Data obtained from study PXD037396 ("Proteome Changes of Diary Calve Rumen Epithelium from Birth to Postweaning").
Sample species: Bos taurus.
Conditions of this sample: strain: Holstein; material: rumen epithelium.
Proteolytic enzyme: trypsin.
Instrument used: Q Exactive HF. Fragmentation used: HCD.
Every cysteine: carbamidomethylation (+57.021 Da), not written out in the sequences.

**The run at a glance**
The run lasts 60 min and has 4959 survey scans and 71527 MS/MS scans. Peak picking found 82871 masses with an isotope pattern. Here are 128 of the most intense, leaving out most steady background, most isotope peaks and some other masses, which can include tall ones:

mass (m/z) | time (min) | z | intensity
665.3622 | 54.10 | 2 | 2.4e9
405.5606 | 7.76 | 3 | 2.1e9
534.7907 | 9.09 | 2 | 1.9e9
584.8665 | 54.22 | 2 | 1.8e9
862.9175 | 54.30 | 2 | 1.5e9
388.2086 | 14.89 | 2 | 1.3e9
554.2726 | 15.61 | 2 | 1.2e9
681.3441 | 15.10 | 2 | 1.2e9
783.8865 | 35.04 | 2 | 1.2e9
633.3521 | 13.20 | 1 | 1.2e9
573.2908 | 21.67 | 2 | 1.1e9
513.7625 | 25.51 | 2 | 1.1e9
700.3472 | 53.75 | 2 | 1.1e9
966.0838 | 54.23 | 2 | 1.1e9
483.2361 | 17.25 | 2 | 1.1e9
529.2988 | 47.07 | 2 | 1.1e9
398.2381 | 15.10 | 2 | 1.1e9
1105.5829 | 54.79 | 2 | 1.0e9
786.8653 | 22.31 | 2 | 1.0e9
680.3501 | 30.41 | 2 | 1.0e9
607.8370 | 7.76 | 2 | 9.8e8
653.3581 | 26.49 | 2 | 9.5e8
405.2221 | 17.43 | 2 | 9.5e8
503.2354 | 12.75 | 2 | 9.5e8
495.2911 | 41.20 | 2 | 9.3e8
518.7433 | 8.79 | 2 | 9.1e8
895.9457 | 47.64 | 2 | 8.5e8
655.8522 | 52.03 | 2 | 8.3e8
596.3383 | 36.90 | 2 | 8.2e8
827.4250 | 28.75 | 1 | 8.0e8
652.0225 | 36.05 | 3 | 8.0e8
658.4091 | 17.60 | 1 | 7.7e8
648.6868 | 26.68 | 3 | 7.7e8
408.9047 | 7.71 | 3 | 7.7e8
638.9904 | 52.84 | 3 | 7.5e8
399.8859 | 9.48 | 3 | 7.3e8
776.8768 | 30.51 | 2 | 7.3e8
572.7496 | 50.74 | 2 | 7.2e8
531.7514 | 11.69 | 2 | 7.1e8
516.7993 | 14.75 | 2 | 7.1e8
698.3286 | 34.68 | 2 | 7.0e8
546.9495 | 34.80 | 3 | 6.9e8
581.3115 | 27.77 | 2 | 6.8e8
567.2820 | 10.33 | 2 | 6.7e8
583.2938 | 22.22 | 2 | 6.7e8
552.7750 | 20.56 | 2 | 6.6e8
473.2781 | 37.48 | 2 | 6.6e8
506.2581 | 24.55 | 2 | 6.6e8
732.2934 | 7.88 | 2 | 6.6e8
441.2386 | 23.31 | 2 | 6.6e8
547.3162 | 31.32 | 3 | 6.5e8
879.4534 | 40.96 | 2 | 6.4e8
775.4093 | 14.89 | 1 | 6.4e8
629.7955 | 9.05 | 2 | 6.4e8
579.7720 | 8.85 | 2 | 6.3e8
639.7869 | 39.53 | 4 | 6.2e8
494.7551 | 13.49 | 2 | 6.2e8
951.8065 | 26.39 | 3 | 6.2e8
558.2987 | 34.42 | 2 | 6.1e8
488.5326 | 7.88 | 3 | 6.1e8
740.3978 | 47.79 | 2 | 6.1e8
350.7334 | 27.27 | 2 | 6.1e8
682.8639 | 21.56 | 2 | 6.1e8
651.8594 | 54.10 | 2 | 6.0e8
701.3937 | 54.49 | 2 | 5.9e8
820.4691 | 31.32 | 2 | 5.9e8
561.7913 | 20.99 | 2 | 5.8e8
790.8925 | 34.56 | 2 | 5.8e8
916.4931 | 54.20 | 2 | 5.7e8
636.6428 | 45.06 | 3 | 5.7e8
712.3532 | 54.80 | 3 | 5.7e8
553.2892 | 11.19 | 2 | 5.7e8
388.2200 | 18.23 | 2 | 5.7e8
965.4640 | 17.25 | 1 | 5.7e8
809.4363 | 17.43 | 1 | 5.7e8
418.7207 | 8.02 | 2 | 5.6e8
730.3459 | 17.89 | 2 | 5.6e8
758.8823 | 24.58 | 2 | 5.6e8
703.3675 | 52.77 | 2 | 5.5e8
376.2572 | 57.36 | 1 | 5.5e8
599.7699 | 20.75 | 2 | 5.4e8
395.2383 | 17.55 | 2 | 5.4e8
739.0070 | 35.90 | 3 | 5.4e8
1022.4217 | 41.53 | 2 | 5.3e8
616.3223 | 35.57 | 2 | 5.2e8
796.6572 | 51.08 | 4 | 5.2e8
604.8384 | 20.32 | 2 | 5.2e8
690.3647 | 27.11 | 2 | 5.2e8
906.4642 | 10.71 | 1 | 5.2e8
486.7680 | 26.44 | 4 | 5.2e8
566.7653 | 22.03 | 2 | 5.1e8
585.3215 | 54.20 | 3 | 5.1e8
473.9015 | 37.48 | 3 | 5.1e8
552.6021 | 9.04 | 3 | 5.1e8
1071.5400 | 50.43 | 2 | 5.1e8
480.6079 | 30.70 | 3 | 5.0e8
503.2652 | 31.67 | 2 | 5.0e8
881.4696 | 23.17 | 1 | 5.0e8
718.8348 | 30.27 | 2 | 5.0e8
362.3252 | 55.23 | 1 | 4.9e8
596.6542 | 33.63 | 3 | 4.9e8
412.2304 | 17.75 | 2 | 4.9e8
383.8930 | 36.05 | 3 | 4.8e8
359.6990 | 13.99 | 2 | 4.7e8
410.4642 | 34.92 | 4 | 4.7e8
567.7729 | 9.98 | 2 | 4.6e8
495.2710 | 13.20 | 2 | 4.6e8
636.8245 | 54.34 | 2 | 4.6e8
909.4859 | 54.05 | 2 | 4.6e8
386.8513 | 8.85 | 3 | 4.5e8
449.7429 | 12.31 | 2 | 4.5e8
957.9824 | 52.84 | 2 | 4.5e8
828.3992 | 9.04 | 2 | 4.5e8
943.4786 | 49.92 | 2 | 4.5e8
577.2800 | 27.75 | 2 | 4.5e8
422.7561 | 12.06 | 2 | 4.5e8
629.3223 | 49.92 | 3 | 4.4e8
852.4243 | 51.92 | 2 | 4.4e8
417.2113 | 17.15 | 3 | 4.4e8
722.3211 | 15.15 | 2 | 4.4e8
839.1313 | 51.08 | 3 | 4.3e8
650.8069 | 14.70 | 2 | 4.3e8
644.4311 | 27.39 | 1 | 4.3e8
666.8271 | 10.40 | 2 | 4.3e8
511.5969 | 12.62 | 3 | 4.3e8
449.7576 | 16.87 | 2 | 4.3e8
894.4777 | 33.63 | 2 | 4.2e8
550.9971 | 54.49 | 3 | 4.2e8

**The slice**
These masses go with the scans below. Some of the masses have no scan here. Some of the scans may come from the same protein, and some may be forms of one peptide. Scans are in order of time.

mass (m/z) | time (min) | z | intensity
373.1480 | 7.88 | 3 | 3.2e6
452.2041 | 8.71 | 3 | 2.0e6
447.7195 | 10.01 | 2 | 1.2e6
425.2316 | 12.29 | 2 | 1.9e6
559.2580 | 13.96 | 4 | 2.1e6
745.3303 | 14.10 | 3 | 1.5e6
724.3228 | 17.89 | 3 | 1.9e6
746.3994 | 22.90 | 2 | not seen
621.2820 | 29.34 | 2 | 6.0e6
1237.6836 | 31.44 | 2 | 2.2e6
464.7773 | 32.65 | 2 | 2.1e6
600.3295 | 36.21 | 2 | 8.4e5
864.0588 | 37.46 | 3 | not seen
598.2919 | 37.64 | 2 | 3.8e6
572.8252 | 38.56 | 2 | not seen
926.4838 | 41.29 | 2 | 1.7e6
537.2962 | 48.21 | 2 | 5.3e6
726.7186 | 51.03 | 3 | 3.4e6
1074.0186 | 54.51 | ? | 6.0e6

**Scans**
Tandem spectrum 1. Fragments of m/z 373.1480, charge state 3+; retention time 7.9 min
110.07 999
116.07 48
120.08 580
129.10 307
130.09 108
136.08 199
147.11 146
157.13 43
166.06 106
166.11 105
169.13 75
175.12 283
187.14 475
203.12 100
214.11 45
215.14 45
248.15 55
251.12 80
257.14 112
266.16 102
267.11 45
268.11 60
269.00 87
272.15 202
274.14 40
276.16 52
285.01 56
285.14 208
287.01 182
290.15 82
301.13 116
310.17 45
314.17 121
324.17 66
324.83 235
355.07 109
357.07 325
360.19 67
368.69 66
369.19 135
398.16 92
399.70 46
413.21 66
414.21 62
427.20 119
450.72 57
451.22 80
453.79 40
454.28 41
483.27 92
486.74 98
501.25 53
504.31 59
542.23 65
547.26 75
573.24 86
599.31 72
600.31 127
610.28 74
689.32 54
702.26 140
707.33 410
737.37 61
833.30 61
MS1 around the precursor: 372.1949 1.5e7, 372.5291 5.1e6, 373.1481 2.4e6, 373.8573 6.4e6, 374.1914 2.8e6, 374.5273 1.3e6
What each peak is: y1 at 175.12, y2 at 290.15, y3 at 427.20, y3^2 at 214.11, y4 at 542.23, y5 at 702.26, y6 at 833.30, b2 at 285.14, b3-H2O at 398.16, a2 at 257.14, imm H at 110.07, imm F at 120.08
Proposed sequence: HFMCDHDR, probability 99%
Source protein: Prolow-density lipoprotein receptor-related protein 1 (LRP1, E1BGJ0)

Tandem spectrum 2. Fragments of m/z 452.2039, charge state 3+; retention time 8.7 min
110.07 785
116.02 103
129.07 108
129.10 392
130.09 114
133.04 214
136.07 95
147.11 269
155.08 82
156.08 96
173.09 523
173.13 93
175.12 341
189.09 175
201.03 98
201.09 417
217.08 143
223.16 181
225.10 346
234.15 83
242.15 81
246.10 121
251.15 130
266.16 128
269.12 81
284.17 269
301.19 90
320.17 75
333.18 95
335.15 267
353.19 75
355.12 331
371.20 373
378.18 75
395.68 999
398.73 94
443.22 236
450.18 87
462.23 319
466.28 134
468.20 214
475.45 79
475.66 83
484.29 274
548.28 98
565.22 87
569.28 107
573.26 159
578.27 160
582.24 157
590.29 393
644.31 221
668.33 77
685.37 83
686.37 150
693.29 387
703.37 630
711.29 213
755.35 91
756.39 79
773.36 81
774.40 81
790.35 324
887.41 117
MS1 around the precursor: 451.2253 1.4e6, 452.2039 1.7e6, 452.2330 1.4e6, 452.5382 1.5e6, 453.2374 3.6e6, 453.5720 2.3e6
What each peak is: y1 at 147.11, y2 at 284.17, y3 at 371.20, y4 at 484.29, y5 at 644.31, y6 at 773.36, y7 at 887.41, y9^2 at 569.28, b3 at 355.12, b4 at 468.20, b5 at 582.24, b6 at 711.29, y1-H2O at 129.10, y1-NH3 at 130.09, y2-H2O at 266.16, y3-H2O at 353.19, y4-H2O at 466.28, y6-H2O at 755.35, y6-H2O^2 at 378.18, b5-NH3 at 565.22, imm H at 110.07, imm C(cam) at 133.04
Proposed sequence: GCHINECLSHK, probability 99%
Source protein: Prolow-density lipoprotein receptor-related protein 1 (LRP1, E1BGJ0)

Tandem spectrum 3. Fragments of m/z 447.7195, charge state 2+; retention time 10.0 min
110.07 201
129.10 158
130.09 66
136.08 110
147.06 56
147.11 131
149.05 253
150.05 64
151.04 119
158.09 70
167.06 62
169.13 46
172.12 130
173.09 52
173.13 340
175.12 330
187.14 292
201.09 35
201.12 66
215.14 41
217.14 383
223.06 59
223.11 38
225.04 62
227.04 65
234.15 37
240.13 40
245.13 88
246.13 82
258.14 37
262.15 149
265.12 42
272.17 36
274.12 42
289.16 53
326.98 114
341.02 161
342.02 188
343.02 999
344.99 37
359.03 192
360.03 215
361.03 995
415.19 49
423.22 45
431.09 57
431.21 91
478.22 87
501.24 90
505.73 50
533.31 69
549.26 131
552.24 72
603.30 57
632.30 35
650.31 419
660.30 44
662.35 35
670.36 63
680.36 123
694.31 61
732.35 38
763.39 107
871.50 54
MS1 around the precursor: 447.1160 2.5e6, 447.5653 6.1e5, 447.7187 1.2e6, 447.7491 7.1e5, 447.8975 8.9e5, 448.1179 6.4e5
What each peak is: y1 at 175.12, y2 at 262.15, y4 at 478.22, y5 at 549.26, y6 at 650.31, y7 at 763.39, b2 at 245.13, y1-NH3 at 158.09, y6-H2O at 632.30, a2 at 217.14
Proposed sequence: MLTASESR, probability 99%
Source protein: Transmembrane protein 79 (TMEM79, Q5E9U3)

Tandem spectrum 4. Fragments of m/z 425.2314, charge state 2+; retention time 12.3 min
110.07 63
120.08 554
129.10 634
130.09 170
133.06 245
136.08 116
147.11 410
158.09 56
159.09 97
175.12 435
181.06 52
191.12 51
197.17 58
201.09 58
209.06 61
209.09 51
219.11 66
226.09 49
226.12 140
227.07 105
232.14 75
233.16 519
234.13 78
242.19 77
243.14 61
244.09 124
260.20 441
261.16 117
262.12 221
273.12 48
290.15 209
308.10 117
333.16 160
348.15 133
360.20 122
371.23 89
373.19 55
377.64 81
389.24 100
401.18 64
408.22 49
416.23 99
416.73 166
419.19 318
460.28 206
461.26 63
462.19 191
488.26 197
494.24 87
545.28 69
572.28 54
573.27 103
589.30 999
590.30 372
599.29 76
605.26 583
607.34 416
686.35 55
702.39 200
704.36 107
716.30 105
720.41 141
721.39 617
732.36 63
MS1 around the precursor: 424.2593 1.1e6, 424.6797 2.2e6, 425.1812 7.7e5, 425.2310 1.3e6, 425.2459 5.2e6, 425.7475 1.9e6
What each peak is: y1 at 175.12, y2 at 232.14, y3 at 360.20, y4 at 488.26, y5 at 589.30, y6 at 702.39, b2 at 261.16, y1-NH3 at 158.09, y5-NH3 at 572.28, b2-H2O at 243.14, a2 at 233.16, parent-H2O^2 at 416.23, imm F at 120.08
Proposed sequence: FLTQQGR, probability 99%
Source protein: Craniofacial development protein 2 (CFDP2, O02751)

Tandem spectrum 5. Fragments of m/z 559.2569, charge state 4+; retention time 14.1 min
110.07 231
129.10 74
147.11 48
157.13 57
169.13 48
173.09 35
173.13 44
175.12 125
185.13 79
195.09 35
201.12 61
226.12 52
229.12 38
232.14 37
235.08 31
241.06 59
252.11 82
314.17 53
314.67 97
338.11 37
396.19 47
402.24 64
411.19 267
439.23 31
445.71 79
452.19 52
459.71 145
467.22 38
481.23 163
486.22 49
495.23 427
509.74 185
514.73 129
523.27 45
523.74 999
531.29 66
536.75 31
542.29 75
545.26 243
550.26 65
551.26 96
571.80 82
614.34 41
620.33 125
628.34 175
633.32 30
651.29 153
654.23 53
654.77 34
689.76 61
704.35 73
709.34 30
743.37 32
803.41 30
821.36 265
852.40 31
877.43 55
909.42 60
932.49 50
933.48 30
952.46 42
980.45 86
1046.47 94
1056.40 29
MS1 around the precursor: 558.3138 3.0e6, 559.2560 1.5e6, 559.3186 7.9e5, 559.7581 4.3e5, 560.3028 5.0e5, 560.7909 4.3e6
What each peak is: y1 at 175.12, y3 at 402.24, y4 at 531.29, y5 at 628.34, y5^2 at 314.67, y6 at 743.37, b2 at 252.11, b4 at 452.19, b5 at 551.26, b9 at 1056.40, b12^2 at 689.76, b2-NH3 at 235.08, imm H at 110.07
Proposed sequence: NHAEVCQGCHNAIDPEVQR, probability 90%
Source protein: Testin (TES, Q2YDE9)

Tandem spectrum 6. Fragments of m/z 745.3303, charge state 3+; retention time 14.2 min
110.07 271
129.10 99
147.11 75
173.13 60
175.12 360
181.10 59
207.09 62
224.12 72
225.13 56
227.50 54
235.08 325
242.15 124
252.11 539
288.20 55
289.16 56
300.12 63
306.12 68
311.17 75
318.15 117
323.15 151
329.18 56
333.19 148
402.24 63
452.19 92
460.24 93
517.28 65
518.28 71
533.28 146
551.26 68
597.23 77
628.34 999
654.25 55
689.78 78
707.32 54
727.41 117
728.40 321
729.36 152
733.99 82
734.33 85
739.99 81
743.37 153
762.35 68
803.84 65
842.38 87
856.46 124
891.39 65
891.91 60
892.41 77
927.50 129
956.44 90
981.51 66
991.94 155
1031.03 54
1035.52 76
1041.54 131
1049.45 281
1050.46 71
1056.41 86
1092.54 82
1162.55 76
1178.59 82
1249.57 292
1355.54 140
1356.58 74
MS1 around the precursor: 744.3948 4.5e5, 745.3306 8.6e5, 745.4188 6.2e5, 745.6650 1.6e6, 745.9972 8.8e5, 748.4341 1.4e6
Same neutral mass as scan 5, in a different charge state and at about the same time. Shared peaks include scan 5's b4, b5, b9, b12^2, y1, y3, y5 and y6.
What each peak is: y1 at 175.12, y3 at 402.24, y5 at 628.34, y6 at 743.37, y7 at 856.46, y8 at 927.50, y9 at 1041.54, y10 at 1178.59, y13^2 at 762.35, y14^2 at 842.38, y15^2 at 891.91, y16^2 at 956.44, y17^2 at 991.94, y18^3 at 707.32, b2 at 252.11, b3 at 323.15, b4 at 452.19, b5 at 551.26, b9 at 1056.41, b10^2 at 597.23, b11^2 at 654.25, b12^2 at 689.78, b14^2 at 803.84, b2-NH3 at 235.08, b3-NH3 at 306.12, a2 at 224.12, imm H at 110.07, y15^2+i at 892.41
Proposed sequence: NHAEVCQGCHNAIDPEVQR, probability 99%
Source protein: Testin (TES, Q2YDE9)

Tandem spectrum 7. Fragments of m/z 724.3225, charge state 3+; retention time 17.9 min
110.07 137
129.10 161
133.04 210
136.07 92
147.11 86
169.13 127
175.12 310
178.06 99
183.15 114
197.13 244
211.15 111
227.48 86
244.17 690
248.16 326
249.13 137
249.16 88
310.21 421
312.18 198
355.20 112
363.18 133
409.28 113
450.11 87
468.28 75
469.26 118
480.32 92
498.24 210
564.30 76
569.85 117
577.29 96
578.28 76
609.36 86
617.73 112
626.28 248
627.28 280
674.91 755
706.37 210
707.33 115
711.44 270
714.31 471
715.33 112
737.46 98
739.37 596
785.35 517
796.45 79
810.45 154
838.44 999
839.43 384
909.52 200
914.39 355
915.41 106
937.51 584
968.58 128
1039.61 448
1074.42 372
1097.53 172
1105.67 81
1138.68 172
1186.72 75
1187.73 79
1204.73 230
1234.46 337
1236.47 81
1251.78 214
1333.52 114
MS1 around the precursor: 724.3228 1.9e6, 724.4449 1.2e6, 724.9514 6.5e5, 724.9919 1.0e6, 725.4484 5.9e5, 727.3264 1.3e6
What each peak is: y1 at 175.12, y2 at 312.18, y4 at 498.24, y5 at 627.28, y6 at 714.31, y7 at 785.35, y8 at 914.39, y9 at 1074.42, y10 at 1234.46, y10^2 at 617.73, y11 at 1333.52, b5 at 626.28, b6 at 739.37, b7 at 838.44, b8 at 937.51, b8^2 at 469.26, b9 at 1097.53, a7 at 810.45, a8 at 909.52, CCE internal at 450.11, imm H at 110.07, imm C(cam) at 133.04
Proposed sequence: RPQEDLVVCCEASEGEHR, probability 99%
Source protein: Transmembrane protein 79 (TMEM79, Q5E9U3)

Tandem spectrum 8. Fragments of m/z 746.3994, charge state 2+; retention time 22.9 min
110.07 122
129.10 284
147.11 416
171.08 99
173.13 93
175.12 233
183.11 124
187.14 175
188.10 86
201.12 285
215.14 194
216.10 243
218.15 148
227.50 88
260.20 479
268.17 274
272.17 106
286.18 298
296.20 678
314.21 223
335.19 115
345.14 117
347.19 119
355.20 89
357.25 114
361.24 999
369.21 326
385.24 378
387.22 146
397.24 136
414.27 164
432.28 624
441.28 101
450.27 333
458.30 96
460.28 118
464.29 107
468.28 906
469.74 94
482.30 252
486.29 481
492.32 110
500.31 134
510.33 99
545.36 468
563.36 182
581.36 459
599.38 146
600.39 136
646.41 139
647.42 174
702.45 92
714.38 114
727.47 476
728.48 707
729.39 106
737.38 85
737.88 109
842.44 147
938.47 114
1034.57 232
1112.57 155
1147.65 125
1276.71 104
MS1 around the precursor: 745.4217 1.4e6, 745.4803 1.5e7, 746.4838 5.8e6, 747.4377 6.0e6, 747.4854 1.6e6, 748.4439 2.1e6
What each peak is: y1 at 147.11, y3 at 335.19, y9 at 1034.57, y10 at 1147.65, y11 at 1276.71, b2 at 216.10, b3 at 345.14, y1-H2O at 129.10, a2 at 188.10, parent-H2O^2 at 737.38, parent-NH3^2 at 737.88
Proposed sequence: NTELSKEELLSTK, probability 90%
Source protein: Small ribosomal subunit protein mS35 (MRPS35, Q2YDF6)

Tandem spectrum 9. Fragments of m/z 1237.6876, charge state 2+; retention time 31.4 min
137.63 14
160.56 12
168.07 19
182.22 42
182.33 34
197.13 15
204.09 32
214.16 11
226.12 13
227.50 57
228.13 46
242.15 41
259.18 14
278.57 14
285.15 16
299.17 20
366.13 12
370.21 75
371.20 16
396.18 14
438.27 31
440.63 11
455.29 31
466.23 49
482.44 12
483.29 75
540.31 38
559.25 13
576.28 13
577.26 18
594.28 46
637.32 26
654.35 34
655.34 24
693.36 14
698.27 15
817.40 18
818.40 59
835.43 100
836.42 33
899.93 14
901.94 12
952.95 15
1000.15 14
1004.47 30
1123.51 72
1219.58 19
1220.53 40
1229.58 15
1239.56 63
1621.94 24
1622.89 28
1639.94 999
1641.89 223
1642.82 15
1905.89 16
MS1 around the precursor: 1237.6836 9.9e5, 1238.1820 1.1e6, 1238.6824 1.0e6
What each peak is: no assignments
Proposed sequence: unidentified

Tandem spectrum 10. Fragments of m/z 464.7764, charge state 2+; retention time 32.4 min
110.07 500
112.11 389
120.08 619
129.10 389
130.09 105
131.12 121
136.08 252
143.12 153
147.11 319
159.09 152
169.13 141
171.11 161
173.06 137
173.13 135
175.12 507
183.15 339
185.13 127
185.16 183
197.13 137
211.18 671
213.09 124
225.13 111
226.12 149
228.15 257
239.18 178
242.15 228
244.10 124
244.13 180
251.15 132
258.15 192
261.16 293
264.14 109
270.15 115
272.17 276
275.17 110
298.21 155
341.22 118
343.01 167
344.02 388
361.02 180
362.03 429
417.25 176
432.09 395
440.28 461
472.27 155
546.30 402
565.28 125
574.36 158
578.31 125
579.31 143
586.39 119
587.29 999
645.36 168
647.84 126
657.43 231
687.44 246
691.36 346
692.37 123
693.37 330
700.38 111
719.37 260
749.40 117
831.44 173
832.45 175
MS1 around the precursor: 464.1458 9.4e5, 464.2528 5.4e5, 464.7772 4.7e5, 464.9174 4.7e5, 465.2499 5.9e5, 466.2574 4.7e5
What each peak is: y1 at 147.11, y2 at 261.16, y5 at 586.39, y6 at 657.43, b2 at 173.06, y1-H2O at 129.10, y1-NH3 at 130.09, a3 at 244.13
Proposed sequence: N(+0.98)GVALIVNK, probability 50%; else N(+0.98)GVAIIVNK, probability 30%; else another sequence or form, probability 20%
Source protein: Craniofacial development protein 2 (CFDP2, O02751), if the peptide is right

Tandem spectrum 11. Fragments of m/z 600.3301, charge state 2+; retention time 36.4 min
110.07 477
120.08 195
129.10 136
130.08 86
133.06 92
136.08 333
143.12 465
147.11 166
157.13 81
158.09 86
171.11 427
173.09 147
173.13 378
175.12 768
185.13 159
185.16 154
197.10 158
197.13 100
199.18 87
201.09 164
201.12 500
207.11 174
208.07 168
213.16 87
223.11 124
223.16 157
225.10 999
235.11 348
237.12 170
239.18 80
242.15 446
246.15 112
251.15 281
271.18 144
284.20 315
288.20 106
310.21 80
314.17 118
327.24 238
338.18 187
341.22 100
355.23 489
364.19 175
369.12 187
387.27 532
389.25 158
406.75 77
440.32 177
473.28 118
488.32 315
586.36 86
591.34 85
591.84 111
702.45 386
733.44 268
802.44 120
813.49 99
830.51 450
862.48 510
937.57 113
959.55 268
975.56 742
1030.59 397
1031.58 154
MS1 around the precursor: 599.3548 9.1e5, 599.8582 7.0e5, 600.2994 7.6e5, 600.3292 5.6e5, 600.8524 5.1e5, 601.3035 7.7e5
What each peak is: y1 at 175.12, y2 at 288.20, y4 at 473.28, y5 at 586.36, y6 at 733.44, y7 at 862.48, y8 at 975.56, b2 at 225.10, b3 at 338.18, y1-NH3 at 158.09, y2-NH3 at 271.18, a2 at 197.10, imm H at 110.07, imm F at 120.08
Proposed sequence: SHLEFLGQLR, probability 99%
Source protein: Kinesin light chain 3 (KLC3, Q2TBQ9)

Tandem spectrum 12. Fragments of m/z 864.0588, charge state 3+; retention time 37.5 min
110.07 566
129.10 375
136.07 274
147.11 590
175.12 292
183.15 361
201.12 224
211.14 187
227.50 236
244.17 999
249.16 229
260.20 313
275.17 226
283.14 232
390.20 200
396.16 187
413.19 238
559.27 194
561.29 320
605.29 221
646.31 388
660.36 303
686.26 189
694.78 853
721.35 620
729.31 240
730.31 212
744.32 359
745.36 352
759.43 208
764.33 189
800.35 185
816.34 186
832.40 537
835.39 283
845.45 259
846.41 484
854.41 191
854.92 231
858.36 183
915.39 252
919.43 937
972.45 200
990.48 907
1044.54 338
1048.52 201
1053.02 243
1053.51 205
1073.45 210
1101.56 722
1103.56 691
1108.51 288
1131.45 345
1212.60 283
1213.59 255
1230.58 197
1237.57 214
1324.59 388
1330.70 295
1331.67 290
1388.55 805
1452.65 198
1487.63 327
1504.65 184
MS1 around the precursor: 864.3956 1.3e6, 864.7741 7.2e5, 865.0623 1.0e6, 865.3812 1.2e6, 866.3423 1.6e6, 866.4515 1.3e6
What each peak is: y1 at 147.11, y2 at 244.17, y5 at 559.27, y6 at 646.31, y7 at 745.36, y8 at 832.40, y9 at 919.43, y10 at 990.48, y11 at 1103.56, b8 at 816.34, b10 at 1073.45, b13 at 1388.55, b13^2 at 694.78, b14 at 1487.63, b14^2 at 744.32, y1-H2O at 129.10, y10-H2O at 972.45, b13-NH3^2 at 686.26
Proposed sequence: GAESEDARQEEADVLASSVSDAEPK, probability 99%
Source protein: Craniofacial development protein 2 (CFDP2, O02751)

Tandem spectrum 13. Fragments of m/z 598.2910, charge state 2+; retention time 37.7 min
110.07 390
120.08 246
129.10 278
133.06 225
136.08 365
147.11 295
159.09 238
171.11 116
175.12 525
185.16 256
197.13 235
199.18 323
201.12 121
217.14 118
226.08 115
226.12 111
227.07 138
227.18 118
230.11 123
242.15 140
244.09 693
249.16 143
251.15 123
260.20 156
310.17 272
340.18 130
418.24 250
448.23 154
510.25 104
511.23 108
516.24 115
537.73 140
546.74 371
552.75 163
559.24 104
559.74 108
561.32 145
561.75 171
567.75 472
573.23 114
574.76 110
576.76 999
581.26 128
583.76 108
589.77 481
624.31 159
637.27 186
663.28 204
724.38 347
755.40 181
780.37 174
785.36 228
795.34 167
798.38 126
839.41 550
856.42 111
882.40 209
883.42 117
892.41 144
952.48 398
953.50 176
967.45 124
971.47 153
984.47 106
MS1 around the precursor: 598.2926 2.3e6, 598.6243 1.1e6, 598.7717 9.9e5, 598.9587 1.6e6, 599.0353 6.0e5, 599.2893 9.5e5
What each peak is: y1 at 175.12, y3 at 448.23, y4 at 561.32, y5 at 724.38, y6 at 839.41, b2 at 244.09, b2-H2O at 226.08, b2-NH3 at 227.07, imm Y at 136.08
Proposed sequence: DQIDYIICR, probability 99%
Source protein: Craniofacial development protein 2 (CFDP2, O02751)

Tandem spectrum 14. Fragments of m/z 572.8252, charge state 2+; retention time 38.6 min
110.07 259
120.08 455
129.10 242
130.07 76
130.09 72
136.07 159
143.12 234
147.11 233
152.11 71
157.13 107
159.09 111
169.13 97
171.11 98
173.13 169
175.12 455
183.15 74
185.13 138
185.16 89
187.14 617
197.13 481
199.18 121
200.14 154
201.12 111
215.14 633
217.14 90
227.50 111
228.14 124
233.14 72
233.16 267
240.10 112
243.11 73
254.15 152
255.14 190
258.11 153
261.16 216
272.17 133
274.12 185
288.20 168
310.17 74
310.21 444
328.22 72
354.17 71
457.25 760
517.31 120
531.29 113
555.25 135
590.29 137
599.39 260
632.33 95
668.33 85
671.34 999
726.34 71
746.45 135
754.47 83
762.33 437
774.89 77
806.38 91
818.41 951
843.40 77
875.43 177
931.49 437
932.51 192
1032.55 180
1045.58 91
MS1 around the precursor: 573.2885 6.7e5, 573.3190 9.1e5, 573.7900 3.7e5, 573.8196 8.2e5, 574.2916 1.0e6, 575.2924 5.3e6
What each peak is: no assignments
Proposed sequence: no reliable match

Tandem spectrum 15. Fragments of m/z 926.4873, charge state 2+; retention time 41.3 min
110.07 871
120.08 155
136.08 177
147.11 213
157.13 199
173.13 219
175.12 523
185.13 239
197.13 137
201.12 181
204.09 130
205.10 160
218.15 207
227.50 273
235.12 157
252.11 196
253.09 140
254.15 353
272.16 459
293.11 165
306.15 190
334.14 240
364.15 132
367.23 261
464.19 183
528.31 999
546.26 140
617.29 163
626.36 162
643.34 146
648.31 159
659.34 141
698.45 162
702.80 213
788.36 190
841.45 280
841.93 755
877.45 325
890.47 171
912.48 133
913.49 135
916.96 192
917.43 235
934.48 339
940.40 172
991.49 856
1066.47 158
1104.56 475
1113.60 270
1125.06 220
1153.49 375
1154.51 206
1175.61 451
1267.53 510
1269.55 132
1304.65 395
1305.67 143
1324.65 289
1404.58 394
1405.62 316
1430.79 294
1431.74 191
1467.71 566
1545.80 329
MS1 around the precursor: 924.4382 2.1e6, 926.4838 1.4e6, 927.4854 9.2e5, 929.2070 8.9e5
What each peak is: y1 at 147.11, y2 at 218.15, y5 at 528.31, y6 at 643.34, y8 at 877.45, y9 at 934.48, y10 at 991.49, y11 at 1104.56, y12 at 1175.61, y13 at 1304.65, y14 at 1467.71, b2 at 185.13, b3 at 272.16, b13 at 1324.65, y2-NH3 at 201.12, y9-NH3 at 917.43, b3-H2O at 254.15, b4-H2O at 367.23, b6-H2O at 659.34, a2 at 157.13, PH internal at 235.12, HD internal at 253.09, YE internal at 293.11, YEA internal at 364.15, HDPN internal at 464.19, imm H at 110.07, imm Y at 136.08
Proposed sequence: ALSIYEALGGPHDPNVAK, probability 99%
Source protein: Kinesin light chain 3 (KLC3, Q2TBQ9)

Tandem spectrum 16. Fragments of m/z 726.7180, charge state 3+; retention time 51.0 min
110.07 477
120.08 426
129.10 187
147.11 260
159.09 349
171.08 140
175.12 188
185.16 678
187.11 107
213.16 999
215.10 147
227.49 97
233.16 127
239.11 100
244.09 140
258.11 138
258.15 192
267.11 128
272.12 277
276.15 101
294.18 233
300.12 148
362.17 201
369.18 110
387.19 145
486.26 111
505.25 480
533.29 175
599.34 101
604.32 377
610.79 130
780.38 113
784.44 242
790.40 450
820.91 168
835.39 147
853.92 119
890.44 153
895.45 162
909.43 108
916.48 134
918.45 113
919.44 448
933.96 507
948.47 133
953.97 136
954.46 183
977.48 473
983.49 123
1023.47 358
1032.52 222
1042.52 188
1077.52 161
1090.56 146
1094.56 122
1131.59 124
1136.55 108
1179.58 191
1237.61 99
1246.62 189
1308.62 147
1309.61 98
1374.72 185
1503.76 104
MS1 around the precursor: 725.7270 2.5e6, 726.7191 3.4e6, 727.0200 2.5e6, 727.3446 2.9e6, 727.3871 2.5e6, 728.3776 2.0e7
What each peak is: y1 at 175.12, y4 at 505.25, y5 at 604.32, y6 at 790.40, y7 at 919.44, y8 at 1032.52, y9 at 1131.59, y10 at 1246.62, y11 at 1374.72, y12 at 1503.76, y13^2 at 820.91, y15^2 at 933.96, y16^2 at 983.49, b2 at 213.16, y6-NH3^2 at 387.19, a2 at 185.16, DV-CO internal at 187.11, DV internal at 215.10, EH-CO internal at 239.11, EH internal at 267.11, imm H at 110.07, imm W at 159.09
Proposed sequence: VLVPEHEKDVLEWVACVR, probability 99%
Source protein: Prolyl endopeptidase (PREP, Q9XTA2)
Another precursor seems to contribute: GDVAEGDLIEHFSQFGTVEK, charge 3, m/z 726.68; its peaks: y1 at 147.11, b3 at 272.12, y2 at 276.15, y5 at 533.29, y8 at 895.45, y9 at 1042.52, y10 at 1179.58, y11 at 1308.62

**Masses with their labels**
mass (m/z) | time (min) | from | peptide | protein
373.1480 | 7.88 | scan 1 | HFMCDHDR | LRP1
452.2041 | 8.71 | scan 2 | GCHINECLSHK | LRP1
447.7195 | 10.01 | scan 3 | MLTASESR | TMEM79
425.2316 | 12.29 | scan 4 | FLTQQGR | CFDP2
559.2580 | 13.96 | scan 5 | NHAEVCQGCHNAIDPEVQR | TES
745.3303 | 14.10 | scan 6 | NHAEVCQGCHNAIDPEVQR | TES
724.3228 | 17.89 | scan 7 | RPQEDLVVCCEASEGEHR | TMEM79
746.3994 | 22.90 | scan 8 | NTELSKEELLSTK | MRPS35
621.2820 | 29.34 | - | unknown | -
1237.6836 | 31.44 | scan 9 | unknown | -
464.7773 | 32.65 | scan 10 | N(+0.98)GVALIVNK (uncertain) | CFDP2, if the peptide is right
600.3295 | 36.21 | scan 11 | SHLEFLGQLR | KLC3
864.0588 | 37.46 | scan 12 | GAESEDARQEEADVLASSVSDAEPK | CFDP2
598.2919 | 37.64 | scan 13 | DQIDYIICR | CFDP2
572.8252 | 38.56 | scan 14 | unknown | -
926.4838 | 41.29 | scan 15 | ALSIYEALGGPHDPNVAK | KLC3
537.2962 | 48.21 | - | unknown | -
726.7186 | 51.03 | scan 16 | VLVPEHEKDVLEWVACVR | PREP
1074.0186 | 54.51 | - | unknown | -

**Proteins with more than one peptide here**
- Scans 1 and 2: 2 peptides of Prolow-density lipoprotein receptor-related protein 1 (LRP1, E1BGJ0). These scans cover residues 2834-2841 and 2938-2948 of its 4546 residues.
- Scans 3 and 7: 2 peptides of Transmembrane protein 79 (TMEM79, Q5E9U3). These scans cover residues 140-157 and 369-376 of its 395 residues.
- Scans 4, 12 and 13: 3 peptides of Craniofacial development protein 2 (CFDP2, O02751). These scans cover residues 98-122, 174-180 and 446-454 of its 592 residues. Scan 10 may belong here too.
- Scans 11 and 15: 2 peptides of Kinesin light chain 3 (KLC3, Q2TBQ9). These scans cover residues 145-154 and 359-376 of its 505 residues.